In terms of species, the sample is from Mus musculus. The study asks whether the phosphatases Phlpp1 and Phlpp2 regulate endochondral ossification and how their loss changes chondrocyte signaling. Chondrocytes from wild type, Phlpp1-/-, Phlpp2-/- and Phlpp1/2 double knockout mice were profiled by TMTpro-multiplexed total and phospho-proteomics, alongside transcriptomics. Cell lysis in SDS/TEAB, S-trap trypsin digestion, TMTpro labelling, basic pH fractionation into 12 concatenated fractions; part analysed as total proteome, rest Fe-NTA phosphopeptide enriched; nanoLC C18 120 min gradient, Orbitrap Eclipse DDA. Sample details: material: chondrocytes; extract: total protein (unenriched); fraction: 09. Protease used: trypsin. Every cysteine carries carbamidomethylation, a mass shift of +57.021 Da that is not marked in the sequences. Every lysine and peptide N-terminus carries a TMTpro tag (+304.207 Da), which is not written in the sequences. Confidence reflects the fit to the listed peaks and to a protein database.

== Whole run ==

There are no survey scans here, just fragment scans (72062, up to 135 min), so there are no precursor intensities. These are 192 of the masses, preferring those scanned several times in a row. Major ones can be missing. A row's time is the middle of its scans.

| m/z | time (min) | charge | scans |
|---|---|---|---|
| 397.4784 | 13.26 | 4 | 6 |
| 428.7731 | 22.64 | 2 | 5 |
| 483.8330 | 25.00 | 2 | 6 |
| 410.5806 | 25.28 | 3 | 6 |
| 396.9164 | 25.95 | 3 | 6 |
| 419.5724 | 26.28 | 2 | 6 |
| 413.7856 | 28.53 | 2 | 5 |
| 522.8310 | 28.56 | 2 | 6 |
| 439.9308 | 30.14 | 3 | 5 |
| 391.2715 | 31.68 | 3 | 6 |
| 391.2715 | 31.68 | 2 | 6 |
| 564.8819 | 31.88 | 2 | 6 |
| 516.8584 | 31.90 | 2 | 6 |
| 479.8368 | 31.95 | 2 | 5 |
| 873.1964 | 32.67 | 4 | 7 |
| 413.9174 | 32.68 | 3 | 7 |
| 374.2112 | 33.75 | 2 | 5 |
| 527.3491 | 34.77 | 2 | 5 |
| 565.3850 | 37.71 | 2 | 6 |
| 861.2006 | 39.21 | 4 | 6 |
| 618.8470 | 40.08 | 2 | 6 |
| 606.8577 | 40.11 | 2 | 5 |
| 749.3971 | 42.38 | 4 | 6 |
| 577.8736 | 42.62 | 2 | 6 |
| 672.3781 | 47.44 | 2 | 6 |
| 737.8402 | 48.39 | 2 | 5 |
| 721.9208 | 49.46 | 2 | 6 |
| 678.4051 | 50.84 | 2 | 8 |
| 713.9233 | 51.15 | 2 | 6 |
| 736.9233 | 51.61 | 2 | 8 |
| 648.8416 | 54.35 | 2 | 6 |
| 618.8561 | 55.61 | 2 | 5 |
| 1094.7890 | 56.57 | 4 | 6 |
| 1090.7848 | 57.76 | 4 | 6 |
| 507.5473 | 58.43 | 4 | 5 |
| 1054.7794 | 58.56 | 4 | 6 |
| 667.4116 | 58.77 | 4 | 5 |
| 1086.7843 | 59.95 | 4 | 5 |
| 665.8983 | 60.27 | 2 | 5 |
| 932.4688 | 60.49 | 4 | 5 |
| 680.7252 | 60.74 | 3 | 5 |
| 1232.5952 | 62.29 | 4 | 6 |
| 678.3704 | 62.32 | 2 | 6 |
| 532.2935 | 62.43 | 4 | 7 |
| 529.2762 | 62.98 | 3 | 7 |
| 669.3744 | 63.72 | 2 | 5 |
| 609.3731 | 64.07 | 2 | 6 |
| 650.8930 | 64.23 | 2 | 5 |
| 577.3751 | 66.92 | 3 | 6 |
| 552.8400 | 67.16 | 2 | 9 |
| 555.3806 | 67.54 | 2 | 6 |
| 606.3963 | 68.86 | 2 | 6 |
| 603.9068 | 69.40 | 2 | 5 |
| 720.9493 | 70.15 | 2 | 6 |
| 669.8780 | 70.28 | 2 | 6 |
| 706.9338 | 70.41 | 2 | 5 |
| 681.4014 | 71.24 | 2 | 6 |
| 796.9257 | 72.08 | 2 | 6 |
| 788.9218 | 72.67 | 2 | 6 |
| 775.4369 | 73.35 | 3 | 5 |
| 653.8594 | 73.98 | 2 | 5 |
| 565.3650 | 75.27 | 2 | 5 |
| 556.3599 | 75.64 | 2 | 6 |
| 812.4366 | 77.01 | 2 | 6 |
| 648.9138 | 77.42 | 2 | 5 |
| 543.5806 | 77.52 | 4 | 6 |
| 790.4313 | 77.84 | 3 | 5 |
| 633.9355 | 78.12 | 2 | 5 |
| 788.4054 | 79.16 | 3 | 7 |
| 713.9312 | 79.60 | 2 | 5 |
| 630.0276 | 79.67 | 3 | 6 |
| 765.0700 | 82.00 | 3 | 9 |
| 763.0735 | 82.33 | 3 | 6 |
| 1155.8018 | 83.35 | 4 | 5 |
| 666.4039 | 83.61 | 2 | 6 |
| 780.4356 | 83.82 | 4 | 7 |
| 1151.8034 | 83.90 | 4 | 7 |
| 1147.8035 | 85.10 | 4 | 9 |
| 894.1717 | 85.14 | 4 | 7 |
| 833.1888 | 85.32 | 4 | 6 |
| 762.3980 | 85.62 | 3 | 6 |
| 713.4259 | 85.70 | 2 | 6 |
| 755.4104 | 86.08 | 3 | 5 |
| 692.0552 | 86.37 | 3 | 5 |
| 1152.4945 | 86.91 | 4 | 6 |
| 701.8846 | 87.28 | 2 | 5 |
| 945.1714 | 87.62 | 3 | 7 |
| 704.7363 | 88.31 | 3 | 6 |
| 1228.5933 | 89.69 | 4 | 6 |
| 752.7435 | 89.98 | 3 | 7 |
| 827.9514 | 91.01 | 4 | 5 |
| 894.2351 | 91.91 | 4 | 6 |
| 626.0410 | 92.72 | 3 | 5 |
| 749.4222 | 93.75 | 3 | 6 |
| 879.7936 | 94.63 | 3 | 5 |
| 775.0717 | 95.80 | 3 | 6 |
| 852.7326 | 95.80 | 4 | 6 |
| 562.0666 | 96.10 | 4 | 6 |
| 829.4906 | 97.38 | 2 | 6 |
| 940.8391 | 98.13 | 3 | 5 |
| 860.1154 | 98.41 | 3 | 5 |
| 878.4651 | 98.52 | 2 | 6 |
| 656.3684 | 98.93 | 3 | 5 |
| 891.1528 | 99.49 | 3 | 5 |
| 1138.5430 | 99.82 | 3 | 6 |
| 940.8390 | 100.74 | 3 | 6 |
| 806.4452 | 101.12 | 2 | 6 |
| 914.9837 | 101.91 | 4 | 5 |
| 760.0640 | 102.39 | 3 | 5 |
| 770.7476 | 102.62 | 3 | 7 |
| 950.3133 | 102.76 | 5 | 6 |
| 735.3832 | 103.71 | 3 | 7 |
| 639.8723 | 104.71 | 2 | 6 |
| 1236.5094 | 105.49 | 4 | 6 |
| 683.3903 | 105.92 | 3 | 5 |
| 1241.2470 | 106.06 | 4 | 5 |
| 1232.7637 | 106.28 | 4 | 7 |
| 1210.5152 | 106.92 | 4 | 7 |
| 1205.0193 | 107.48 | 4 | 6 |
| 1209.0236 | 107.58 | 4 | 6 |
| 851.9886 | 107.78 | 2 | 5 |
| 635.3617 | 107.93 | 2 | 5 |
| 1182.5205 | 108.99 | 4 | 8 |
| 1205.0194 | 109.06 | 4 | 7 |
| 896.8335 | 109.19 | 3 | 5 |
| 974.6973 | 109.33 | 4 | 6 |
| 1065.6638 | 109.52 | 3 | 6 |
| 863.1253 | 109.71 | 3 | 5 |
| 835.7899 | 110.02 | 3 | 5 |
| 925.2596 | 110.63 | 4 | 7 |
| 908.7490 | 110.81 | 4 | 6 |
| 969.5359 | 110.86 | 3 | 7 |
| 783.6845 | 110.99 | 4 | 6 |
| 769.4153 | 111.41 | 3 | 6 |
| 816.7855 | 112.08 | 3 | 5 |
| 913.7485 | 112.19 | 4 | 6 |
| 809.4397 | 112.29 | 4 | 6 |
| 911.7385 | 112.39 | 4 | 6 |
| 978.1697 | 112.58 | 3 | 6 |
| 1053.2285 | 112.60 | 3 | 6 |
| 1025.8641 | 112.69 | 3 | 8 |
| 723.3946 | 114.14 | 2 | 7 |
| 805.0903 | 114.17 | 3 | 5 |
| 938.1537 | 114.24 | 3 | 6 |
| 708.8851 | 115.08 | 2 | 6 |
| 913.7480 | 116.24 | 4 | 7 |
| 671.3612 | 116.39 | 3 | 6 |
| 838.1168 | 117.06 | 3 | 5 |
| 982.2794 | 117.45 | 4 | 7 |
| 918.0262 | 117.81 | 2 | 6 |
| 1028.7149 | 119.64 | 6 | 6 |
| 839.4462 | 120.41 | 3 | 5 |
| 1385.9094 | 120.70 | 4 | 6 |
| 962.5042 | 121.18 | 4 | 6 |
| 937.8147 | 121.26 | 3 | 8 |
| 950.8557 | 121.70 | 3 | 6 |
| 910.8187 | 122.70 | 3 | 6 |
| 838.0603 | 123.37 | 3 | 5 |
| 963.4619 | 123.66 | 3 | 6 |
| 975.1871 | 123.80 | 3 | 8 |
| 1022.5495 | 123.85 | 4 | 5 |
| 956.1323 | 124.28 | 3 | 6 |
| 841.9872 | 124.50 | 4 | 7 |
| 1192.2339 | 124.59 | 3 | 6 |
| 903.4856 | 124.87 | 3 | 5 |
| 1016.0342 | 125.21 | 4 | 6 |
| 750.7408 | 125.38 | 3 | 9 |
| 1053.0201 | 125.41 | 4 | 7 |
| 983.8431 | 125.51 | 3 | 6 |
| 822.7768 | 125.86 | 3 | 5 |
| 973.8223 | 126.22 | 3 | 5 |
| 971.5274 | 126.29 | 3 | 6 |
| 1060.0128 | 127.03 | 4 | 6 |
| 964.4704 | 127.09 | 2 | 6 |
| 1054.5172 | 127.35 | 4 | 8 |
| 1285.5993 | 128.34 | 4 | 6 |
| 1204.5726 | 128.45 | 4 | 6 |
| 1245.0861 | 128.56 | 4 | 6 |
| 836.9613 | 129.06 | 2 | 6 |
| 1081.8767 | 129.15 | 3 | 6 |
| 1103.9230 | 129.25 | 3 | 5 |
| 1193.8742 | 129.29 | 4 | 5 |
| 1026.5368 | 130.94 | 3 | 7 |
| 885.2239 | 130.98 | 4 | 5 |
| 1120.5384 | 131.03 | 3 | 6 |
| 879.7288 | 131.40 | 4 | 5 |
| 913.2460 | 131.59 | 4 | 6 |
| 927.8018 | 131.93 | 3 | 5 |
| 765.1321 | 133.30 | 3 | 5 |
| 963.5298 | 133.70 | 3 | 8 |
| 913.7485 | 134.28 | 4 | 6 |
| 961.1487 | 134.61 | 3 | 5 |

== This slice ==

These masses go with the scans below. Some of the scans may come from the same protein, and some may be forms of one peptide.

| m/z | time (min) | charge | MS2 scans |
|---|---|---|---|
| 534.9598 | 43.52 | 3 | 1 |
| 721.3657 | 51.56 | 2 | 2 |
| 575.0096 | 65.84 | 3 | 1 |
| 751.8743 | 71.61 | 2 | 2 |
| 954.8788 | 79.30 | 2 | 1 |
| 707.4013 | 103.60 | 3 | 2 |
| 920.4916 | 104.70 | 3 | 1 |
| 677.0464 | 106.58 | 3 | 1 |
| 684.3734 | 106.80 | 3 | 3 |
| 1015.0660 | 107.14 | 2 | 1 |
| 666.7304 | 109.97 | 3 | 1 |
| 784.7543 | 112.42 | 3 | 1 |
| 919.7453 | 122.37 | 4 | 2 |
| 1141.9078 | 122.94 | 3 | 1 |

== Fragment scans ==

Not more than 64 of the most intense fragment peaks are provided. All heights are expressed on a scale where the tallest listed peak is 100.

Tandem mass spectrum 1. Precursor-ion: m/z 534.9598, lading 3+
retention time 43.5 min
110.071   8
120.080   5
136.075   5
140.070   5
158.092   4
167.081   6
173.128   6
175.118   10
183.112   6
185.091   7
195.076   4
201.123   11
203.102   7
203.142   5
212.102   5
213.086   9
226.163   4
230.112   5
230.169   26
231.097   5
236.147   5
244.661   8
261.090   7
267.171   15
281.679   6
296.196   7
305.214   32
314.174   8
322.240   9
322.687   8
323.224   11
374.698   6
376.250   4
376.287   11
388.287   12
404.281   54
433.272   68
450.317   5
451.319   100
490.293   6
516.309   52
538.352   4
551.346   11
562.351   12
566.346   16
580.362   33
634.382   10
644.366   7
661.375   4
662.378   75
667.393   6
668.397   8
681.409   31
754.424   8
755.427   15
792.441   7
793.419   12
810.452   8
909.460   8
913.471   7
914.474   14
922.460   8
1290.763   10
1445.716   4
Ranking:
1. QTQMETEK (99%)
From: Presequence protease, mitochondrial (Pitrm1, Q8K411)
Fragment assignments: int. ET-CO = 203.102; int. TQ-H2O = 212.102; int. ET-H2O = 213.086; y1++ = 226.163; int. TQ = 230.112; int. ET = 231.097; int. ME = 261.090; y2-H2O++ = 281.679; intact tag = 305.214; b1 = 433.272; y1 = 451.319; b2-H2O = 516.309; y2-H2O = 562.351; y2 = 580.362; a3 = 634.382; b3-H2O = 644.366; b3 = 662.378; y3 = 681.409; y4-H2O = 792.441; b4 = 793.419; y4 = 810.452; b5 = 922.460

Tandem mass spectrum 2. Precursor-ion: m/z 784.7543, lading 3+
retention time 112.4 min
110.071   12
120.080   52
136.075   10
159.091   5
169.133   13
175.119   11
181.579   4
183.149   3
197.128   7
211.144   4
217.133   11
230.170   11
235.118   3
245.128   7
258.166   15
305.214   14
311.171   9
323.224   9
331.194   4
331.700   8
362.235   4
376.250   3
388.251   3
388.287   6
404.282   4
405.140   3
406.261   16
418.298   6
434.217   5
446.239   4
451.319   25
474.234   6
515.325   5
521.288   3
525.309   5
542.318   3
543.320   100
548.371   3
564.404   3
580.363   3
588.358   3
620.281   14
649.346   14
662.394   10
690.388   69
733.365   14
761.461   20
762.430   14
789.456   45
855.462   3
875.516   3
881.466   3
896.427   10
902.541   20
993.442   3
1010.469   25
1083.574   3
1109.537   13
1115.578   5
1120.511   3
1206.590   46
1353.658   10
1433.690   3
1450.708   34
Ranking:
1. THFVLPFPVNYIGECVR (99%)
From: Presequence protease, mitochondrial (Pitrm1, Q8K411)
Fragment assignments: imm. H = 110.071; imm. F = 120.080; imm. Y = 136.075; int. PV-CO = 169.133; y1 = 175.119; int. LP-CO = 183.149; int. PV = 197.128; int. LP = 211.144; int. PF-CO = 217.133; int. PF = 245.128; intact tag = 305.214; int. PVN = 311.171; b1 = 406.261; y3 = 434.217; int. PVNY = 474.234; a2 = 515.325; b2-H2O = 525.309; b2 = 543.320; y5 = 620.281; a3 = 662.394; b3 = 690.388; y6 = 733.365; a4 = 761.461; b4 = 789.456; y7 = 896.427; b5 = 902.541; y8-NH3 = 993.442; y8 = 1010.469; y9 = 1109.537; y10 = 1206.590; y11 = 1353.658; y12-NH3 = 1433.690; y12 = 1450.708
Likely co-fragmented peptide: TDGALLVNAMFFKPHWDEK/4 at m/z 783.68, with y1 = 451.319; b2 = 521.288; y2 = 580.363; b4 = 649.346; b5 = 762.430; b6 = 875.516; y4 = 881.466; y6 = 1115.578

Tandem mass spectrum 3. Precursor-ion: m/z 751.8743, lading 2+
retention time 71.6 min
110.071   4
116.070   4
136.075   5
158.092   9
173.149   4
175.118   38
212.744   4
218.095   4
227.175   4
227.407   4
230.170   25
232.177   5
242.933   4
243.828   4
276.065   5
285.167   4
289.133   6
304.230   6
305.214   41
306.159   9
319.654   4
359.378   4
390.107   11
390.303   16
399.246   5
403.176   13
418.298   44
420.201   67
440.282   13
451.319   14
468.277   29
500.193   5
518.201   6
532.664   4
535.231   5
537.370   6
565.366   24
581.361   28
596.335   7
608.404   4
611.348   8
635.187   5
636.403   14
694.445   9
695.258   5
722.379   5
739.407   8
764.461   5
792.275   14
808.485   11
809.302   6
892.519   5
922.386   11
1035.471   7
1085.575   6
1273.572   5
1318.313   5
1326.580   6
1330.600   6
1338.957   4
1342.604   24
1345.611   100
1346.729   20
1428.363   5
Ranking:
1. YLLNCDNMR (99%)
From: Presequence protease, mitochondrial (Pitrm1, Q8K411)
Fragment assignments: imm. Y = 136.075; y1-NH3 = 158.092; y1 = 175.118; y2-NH3 = 289.133; intact tag = 305.214; y2 = 306.159; int. NCD = 390.107; y3-NH3 = 403.176; y3 = 420.201; a1 = 440.282; b1 = 468.277; y4-NH3 = 518.201; y4 = 535.231; b2 = 581.361; b3 = 694.445; y5 = 695.258; y6-NH3 = 792.275; b4 = 808.485; y6 = 809.302; y7 = 922.386; y8 = 1035.471

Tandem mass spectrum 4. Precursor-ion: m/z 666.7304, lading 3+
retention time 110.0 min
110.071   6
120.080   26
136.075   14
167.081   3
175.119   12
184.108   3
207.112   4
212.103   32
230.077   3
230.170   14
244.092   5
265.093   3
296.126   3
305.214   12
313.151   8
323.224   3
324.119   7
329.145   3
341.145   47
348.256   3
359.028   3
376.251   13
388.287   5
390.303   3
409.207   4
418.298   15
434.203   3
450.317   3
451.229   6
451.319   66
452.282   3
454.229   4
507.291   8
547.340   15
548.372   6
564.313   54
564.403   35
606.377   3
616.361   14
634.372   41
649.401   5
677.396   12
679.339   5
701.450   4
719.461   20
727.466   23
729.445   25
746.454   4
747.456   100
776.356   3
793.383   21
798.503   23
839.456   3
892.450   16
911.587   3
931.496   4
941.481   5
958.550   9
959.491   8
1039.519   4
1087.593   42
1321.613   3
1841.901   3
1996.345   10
Ranking:
1. LESLPNEIAYLK (99%)
From: Leucine-rich repeat protein SHOC-2 (Shoc2, O88520)
Fragment assignments: imm. Y = 136.075; int. PN-CO = 184.108; int. PN = 212.103; int. NE = 244.092; intact tag = 305.214; int. PNE = 341.145; a1 = 390.303; b1 = 418.298; y1 = 451.319; int. LPNE = 454.229; b2 = 547.340; y2 = 564.403; a3 = 606.377; b3-H2O = 616.361; b3 = 634.372; a4 = 719.461; y3 = 727.466; b4-H2O = 729.445; b4 = 747.456; y4 = 798.503; y5 = 911.587; b6 = 958.550; b7 = 1087.593

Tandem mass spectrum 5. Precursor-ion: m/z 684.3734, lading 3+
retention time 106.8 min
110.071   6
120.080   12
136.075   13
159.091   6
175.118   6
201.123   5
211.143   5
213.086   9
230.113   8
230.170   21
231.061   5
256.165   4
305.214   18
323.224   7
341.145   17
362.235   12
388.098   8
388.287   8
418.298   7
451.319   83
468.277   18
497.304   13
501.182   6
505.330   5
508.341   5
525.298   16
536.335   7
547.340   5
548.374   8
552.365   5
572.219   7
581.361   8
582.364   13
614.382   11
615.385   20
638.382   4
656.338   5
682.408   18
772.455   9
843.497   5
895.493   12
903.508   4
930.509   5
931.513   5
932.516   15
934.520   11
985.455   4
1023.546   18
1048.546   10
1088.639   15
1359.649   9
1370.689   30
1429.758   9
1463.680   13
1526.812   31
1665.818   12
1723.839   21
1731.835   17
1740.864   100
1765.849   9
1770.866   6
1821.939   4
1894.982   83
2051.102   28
Ranking:
1. GYPPEDIFNLAGK with a sodium ion in place of a proton (+21.982 Da); the site is not settled (90%)
From: N-acetylneuraminate-9-phosphate synthase (Nans, Q99J77)
Fragment assignments: imm. F = 120.080; imm. Y = 136.075; intact tag = 305.214; b1 = 362.235; y1 = 451.319; a2 = 497.304; y2 = 508.341; b2 = 525.298; b6 = 985.455; b9 = 1359.649; y10 = 1429.758; y11 = 1526.812; parent = 2051.102

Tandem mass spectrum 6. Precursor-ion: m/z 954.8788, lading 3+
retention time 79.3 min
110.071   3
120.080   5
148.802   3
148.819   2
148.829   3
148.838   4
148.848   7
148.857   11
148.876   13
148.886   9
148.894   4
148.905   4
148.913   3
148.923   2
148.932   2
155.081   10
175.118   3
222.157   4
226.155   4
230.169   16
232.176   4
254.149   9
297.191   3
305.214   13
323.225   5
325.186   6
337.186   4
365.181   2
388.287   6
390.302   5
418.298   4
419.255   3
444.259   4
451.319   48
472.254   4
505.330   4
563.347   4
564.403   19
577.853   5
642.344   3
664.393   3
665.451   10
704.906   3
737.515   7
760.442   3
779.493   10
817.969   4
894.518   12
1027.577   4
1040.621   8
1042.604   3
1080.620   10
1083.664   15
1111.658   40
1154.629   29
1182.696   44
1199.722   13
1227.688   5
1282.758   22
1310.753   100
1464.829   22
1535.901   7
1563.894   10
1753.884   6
Ranking:
1. KESSAAQPGVAFSVDNTIK via the M+1 peak (99%)
From: Leucine-rich repeat protein SHOC-2 (Shoc2, O88520)
Fragment assignments: imm. F = 120.080; int. PG = 155.081; int. PGV = 254.149; intact tag = 305.214; int. PGVA = 325.186; y1 = 451.319; int. PGVAF = 472.254; y2 = 564.403; y3 = 665.451; b1 = 737.515; y4 = 779.493; b11++ = 817.969; y5 = 894.518; b4 = 1040.621; y7 = 1080.620; a5 = 1083.664; b5 = 1111.658; b6 = 1182.696; y8 = 1227.688; a7 = 1282.758; b7 = 1310.753; b9 = 1464.829; a10 = 1535.901; b10 = 1563.894

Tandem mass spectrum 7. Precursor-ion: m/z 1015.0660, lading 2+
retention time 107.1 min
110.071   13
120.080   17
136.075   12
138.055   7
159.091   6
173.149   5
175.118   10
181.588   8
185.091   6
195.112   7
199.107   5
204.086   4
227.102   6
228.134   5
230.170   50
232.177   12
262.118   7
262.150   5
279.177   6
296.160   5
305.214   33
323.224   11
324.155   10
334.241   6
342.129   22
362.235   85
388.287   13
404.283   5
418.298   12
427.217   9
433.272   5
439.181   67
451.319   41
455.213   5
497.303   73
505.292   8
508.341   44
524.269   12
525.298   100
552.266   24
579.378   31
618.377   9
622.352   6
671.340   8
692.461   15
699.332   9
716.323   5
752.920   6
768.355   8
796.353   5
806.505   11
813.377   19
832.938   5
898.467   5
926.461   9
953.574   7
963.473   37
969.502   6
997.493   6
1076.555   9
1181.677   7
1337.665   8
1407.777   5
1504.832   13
Against scan 5, the neutral mass is about 21.98 Da lighter. The peaks in common include that scan's b1, b2, y1 and y2. Moved by the same mass: scan 5's b6 to 963.473, b9 to 1337.665, y10 to 1407.777, y11 to 1504.832.
Ranking:
1. GYPPEDIFNLAGK (99%)
From: N-acetylneuraminate-9-phosphate synthase (Nans, Q99J77)
Fragment assignments: imm. F = 120.080; imm. Y = 136.075; int. PP = 195.112; int. PE-CO = 199.107; int. PE = 227.102; int. NL = 228.134; int. FN = 262.118; intact tag = 305.214; int. PPE = 324.155; a1 = 334.241; int. PED = 342.129; b1 = 362.235; int. PPED = 439.181; y1 = 451.319; int. PEDI = 455.213; a2 = 497.303; y2 = 508.341; b2 = 525.298; int. PPEDI = 552.266; y3 = 579.378; b3 = 622.352; y4 = 692.461; int. PPEDIF = 699.332; int. PEDIFN = 716.323; y11++ = 752.920; y5 = 806.505; y6 = 953.574; b6 = 963.473; b7 = 1076.555; y8 = 1181.677; b9 = 1337.665; y10 = 1407.777; y11 = 1504.832

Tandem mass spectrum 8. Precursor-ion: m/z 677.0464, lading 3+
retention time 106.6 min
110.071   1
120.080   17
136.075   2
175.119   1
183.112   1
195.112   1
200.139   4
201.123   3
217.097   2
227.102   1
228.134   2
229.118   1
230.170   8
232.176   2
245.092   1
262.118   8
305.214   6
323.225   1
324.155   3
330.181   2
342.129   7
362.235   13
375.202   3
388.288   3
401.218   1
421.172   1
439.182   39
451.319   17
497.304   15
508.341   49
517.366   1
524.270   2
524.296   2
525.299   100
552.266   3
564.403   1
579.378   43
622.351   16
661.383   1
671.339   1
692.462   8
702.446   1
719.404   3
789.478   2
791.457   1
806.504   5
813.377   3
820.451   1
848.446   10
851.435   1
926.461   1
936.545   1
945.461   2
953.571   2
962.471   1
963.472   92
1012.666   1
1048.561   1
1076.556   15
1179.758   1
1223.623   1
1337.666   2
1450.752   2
The same neutral mass as scan 7, at another charge. Recurring here: scan 7's b7, b9, y1, y2, y3, y4, y5 and y6.
Ranking:
1. GYPPEDIFNLAGK (99%)
From: N-acetylneuraminate-9-phosphate synthase (Nans, Q99J77)
Fragment assignments: imm. F = 120.080; imm. Y = 136.075; int. PP = 195.112; int. NL-CO = 200.139; int. DI-CO = 201.123; int. PE = 227.102; int. NL = 228.134; int. DI = 229.118; int. FN = 262.118; intact tag = 305.214; int. PPE = 324.155; int. PED = 342.129; b1 = 362.235; int. IFN = 375.202; int. PPED = 439.182; y1 = 451.319; a2 = 497.304; y2 = 508.341; b2 = 525.299; int. PPEDI = 552.266; y3 = 579.378; b3 = 622.351; y4 = 692.462; b4 = 719.404; y5-NH3 = 789.478; y5 = 806.504; a5 = 820.451; b5 = 848.446; y6-NH3 = 936.545; b6-H2O = 945.461; y6 = 953.571; b6 = 963.472; a7 = 1048.561; b7 = 1076.556; b8 = 1223.623; b9 = 1337.666; b10 = 1450.752

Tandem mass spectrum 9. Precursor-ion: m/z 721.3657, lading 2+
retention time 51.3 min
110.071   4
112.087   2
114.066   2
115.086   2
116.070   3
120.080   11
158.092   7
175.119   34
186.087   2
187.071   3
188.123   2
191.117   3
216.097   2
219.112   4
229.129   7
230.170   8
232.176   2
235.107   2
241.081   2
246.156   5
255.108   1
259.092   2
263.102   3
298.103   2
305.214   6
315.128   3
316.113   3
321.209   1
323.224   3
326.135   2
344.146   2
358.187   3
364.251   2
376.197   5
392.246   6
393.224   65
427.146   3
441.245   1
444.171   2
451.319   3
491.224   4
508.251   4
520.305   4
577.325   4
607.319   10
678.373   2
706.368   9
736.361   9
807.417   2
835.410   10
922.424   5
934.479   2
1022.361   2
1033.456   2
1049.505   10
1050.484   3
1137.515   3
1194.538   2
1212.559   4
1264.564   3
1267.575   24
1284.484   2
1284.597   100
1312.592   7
Ranking:
1. SQGEEVDFAR (99%)
From: N(G),N(G)-dimethylarginine dimethylaminohydrolase 1 (Ddah1, Q9CWS0)
Fragment assignments: imm. R-NH3 = 112.087; imm. F = 120.080; y1-NH3 = 158.092; y1 = 175.119; int. QG = 186.087; int. GE = 187.071; int. FA-CO = 191.117; int. FA = 219.112; y2-NH3 = 229.129; int. DF-CO = 235.107; int. EE-H2O = 241.081; y2 = 246.156; int. EE = 259.092; int. DF = 263.102; int. GEE-H2O = 298.103; intact tag = 305.214; int. QGE = 315.128; int. GEE = 316.113; int. EVD-H2O = 326.135; int. EVD = 344.146; a1 = 364.251; y3-NH3 = 376.197; b1 = 392.246; y3 = 393.224; int. QGEE = 444.171; y4-NH3 = 491.224; y4 = 508.251; b2 = 520.305; b3 = 577.325; y5 = 607.319; a4 = 678.373; b4 = 706.368; y6 = 736.361; a5 = 807.417; b5 = 835.410; y8 = 922.424; b6 = 934.479; y9-NH3 = 1033.456; b7 = 1049.505; y9 = 1050.484

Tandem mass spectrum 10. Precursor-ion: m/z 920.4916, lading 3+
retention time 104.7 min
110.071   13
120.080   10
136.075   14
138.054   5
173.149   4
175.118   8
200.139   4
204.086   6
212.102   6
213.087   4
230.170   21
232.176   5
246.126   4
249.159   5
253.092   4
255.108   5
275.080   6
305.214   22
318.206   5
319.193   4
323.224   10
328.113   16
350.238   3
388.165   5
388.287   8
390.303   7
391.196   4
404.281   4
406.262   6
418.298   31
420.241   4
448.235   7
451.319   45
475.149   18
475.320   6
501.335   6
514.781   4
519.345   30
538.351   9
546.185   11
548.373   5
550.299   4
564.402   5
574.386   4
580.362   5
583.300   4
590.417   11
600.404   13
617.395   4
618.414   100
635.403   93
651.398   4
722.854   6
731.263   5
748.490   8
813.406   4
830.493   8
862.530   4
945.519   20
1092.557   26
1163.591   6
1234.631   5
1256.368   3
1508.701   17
Ranking:
1. LTVPDDM[Oxidation]AANCIYLNIPSK (99%)
From: N(G),N(G)-dimethylarginine dimethylaminohydrolase 1 (Ddah1, Q9CWS0)
Fragment assignments: imm. Y = 136.075; int. PD = 213.087; int. NC = 275.080; intact tag = 305.214; y3++ = 318.206; int. PDD = 328.113; int. NCI = 388.165; a1 = 390.303; int. YLN = 391.196; b1 = 418.298; y1 = 451.319; int. PDDM[Oxidation] = 475.149; b2-H2O = 501.335; b2 = 519.345; y2 = 538.351; int. PDDM[Oxidation]A = 546.185; a3 = 590.417; b3-H2O = 600.404; y3-H2O = 617.395; b3 = 618.414; y3 = 635.403; y4 = 748.490; b5 = 830.493; y5 = 862.530; b6 = 945.519; b7 = 1092.557; b8 = 1163.591; b9 = 1234.631; b11 = 1508.701

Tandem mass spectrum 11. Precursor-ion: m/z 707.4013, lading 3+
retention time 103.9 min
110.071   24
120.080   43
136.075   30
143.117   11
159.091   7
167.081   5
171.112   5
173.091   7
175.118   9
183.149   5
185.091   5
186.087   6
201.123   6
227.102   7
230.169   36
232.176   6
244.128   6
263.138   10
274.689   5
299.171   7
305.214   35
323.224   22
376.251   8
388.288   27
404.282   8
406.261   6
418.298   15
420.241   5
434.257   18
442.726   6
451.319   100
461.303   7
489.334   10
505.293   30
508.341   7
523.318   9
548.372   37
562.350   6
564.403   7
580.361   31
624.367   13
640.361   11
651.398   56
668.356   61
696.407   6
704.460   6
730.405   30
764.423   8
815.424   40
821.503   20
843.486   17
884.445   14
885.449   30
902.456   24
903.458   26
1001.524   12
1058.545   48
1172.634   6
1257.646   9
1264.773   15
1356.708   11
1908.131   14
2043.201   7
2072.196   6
Ranking:
1. EAYFSVGLQGIAEK (99%)
From: Presequence protease, mitochondrial (Pitrm1, Q8K411)
Fragment assignments: imm. F = 120.080; imm. Y = 136.075; int. GL-CO = 143.117; int. GL = 171.112; int. QG = 186.087; int. SVG = 244.128; int. GLQ = 299.171; intact tag = 305.214; a1 = 406.261; b1 = 434.257; y1 = 451.319; b2 = 505.293; y7-NH3++ = 523.318; y2-H2O = 562.350; y2 = 580.361; a3 = 640.361; y3 = 651.398; b3 = 668.356; b4 = 815.424; y5 = 821.503; b5-H2O = 884.445; b5 = 902.456; b5 iso1 = 903.458; b6 = 1001.524; b7 = 1058.545; b10 = 1356.708

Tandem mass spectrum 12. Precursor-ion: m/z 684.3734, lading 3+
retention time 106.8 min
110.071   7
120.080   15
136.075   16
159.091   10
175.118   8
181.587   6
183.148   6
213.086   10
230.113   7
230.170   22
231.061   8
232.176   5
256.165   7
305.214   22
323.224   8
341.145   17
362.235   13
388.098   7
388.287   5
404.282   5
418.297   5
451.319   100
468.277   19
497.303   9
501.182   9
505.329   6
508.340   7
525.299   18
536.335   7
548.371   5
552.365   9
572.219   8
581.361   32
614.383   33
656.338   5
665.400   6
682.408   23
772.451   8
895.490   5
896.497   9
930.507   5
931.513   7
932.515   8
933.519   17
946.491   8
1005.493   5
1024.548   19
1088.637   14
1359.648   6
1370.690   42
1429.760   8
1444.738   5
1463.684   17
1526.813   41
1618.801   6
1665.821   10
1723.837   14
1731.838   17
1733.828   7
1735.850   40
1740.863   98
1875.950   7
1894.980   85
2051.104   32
Same precursor as scan 5 and at about the same time. A modification may sit on another residue here, which would move the fragments between the two sites. Shared peaks include that scan's b1, b2, b9, y1, y2, y10 and y11.
Ranking:
1. GYPPEDIFNLAGK with a sodium ion in place of a proton (+21.982 Da) (unlocalised) (90%)
From: N-acetylneuraminate-9-phosphate synthase (Nans, Q99J77)
Fragment assignments: imm. F = 120.080; imm. Y = 136.075; intact tag = 305.214; b1 = 362.235; y1 = 451.319; a2 = 497.303; y2 = 508.340; b2 = 525.299; b9 = 1359.648; y10 = 1429.760; y11 = 1526.813; parent = 2051.104

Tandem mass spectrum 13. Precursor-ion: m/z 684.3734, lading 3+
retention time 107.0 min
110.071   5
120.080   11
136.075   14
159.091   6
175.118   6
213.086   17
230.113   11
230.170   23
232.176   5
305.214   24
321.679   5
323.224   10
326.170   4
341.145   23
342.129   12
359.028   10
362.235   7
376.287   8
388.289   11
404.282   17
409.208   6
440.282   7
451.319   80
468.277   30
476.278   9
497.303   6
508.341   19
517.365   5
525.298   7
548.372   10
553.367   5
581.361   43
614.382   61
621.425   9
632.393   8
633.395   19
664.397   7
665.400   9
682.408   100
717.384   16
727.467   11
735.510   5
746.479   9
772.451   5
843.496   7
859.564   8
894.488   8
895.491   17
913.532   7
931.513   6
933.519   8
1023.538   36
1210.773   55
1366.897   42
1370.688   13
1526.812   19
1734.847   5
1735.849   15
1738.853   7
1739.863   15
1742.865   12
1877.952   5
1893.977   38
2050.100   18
Ranking: no confident match

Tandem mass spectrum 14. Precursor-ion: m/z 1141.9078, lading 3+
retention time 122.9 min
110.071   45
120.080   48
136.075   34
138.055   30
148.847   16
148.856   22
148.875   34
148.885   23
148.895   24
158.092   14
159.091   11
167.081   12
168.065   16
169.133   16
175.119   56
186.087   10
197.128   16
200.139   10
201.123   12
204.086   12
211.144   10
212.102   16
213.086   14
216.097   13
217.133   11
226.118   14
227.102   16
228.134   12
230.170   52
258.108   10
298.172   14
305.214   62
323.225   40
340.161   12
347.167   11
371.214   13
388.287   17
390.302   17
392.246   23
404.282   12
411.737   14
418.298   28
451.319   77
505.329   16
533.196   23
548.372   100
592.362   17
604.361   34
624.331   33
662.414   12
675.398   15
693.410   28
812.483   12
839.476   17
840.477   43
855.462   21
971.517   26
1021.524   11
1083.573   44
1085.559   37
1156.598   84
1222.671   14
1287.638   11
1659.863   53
Ranking:
1. SLSTFMNAMTASDYTIYPFSTQNPK (99%)
From: Presequence protease, mitochondrial (Pitrm1, Q8K411)
Fragment assignments: imm. F = 120.080; imm. Y = 136.075; intact tag = 305.214; int. QNP = 340.161; b1 = 392.246; y1 = 451.319; b2 = 505.329; y2 = 548.372; b3 = 592.362; y3 = 662.414; b4-H2O = 675.398; b4 = 693.410; a5 = 812.483; b5 = 840.477; b6 = 971.517; b7 = 1085.559; b8 = 1156.598; y8 = 1222.671; b9 = 1287.638

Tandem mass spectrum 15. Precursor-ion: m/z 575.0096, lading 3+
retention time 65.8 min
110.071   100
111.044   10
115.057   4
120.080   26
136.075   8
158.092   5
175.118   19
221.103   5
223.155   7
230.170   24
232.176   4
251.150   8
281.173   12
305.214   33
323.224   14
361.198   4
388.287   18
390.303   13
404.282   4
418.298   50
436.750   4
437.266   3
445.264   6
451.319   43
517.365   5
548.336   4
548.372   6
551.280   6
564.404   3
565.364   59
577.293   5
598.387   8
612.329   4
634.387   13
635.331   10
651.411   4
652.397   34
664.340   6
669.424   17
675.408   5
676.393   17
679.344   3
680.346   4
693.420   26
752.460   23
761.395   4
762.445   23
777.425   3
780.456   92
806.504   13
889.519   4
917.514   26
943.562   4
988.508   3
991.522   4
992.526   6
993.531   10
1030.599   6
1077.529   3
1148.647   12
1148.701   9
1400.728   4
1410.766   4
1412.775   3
Ranking:
1. IFSQHLQNK (99%)
From: Presequence protease, mitochondrial (Pitrm1, Q8K411)
Fragment assignments: imm. H = 110.071; imm. F = 120.080; int. HL-CO = 223.155; int. HL = 251.150; intact tag = 305.214; a1 = 390.303; b1 = 418.298; y1 = 451.319; y2-NH3 = 548.336; b2 = 565.364; b3-H2O = 634.387; b3 = 652.397; y3-H2O = 675.408; y3-NH3 = 676.393; y3 = 693.420; a4 = 752.460; b4-H2O = 762.445; b4 = 780.456; y4 = 806.504; a5 = 889.519; b5 = 917.514; y5 = 943.562; b6 = 1030.599

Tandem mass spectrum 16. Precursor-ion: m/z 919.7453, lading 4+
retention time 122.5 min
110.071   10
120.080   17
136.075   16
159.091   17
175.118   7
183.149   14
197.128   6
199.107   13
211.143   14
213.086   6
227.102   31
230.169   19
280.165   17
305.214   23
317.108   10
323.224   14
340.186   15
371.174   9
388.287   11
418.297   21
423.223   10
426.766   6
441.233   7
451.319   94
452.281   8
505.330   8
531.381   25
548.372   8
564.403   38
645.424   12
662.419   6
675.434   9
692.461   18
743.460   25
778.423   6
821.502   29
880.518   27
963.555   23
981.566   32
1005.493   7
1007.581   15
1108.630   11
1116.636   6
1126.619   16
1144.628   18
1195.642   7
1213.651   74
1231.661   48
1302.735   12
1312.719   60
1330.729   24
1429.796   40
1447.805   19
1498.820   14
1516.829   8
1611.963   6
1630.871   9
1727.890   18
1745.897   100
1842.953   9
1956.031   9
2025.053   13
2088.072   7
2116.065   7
Ranking:
1. LLPDHTYSVVSGGDPLCIPELTWEQLK (99%)
From: Presequence protease, mitochondrial (Pitrm1, Q8K411)
Fragment assignments: imm. H = 110.071; imm. Y = 136.075; imm. W = 159.091; int. LP-CO = 183.149; int. PE-CO = 199.107; int. LP = 211.143; int. PD = 213.086; int. PE = 227.102; intact tag = 305.214; int. SGGD = 317.108; int. IPE = 340.186; int. PLC = 371.174; b1 = 418.297; int. PELT = 441.233; y1 = 451.319; b2 = 531.381; y2 = 564.403; y3-NH3 = 675.434; y3 = 692.461; b4 = 743.460; b12-H2O++ = 778.423; y4 = 821.502; b5 = 880.518; b6-H2O = 963.555; b6 = 981.566; y5 = 1007.581; y6 = 1108.630; a7 = 1116.636; b7-H2O = 1126.619; b7 = 1144.628; b8-H2O = 1213.651; b8 = 1231.661; a9 = 1302.735; b9-H2O = 1312.719; b9 = 1330.729; b10 = 1429.796; y9 = 1447.805; b11-H2O = 1498.820; b11 = 1516.829; b13 = 1630.871; b14-H2O = 1727.890; b14 = 1745.897; b15 = 1842.953; b16 = 1956.031; a17 = 2088.072; b17 = 2116.065

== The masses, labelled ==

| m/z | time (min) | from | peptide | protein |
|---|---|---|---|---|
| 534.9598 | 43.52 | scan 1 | QTQMETEK | Pitrm1 |
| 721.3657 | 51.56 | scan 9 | SQGEEVDFAR | Ddah1 |
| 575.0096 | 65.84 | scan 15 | IFSQHLQNK | Pitrm1 |
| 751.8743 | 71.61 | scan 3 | YLLNCDNMR | Pitrm1 |
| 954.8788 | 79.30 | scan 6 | KESSAAQPGVAFSVDNTIK via the M+1 peak | Shoc2 |
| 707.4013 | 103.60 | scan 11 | EAYFSVGLQGIAEK | Pitrm1 |
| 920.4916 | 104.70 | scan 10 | LTVPDDM[Oxidation]AANCIYLNIPSK | Ddah1 |
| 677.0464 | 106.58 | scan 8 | GYPPEDIFNLAGK | Nans |
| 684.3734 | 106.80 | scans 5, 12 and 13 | GYPPEDIFNLAGK with a sodium ion in place of a proton (+21.982 Da); the site is not settled | Nans |
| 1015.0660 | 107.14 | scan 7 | GYPPEDIFNLAGK | Nans |
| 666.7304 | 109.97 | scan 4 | LESLPNEIAYLK | Shoc2 |
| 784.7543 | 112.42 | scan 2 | THFVLPFPVNYIGECVR | Pitrm1 |
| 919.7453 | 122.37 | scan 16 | LLPDHTYSVVSGGDPLCIPELTWEQLK | Pitrm1 |
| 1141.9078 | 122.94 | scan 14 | SLSTFMNAMTASDYTIYPFSTQNPK | Pitrm1 |

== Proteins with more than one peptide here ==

- Scans 1, 2, 3, 11, 14, 15 and 16: 7 peptides of Presequence protease, mitochondrial (Pitrm1, Q8K411). These scans cover residues 130-154, 216-251, 386-399, 514-521, 771-779 and 854-870 of its 1036 residues.
- Scans 4 and 6: 2 peptides of Leucine-rich repeat protein SHOC-2 (Shoc2, O88520). These scans cover residues 55-73 and 460-471 of its 582 residues.
- Scans 9 and 10: 2 peptides of N(G),N(G)-dimethylarginine dimethylaminohydrolase 1 (Ddah1, Q9CWS0). These scans cover residues 33-42 and 212-230 of its 285 residues.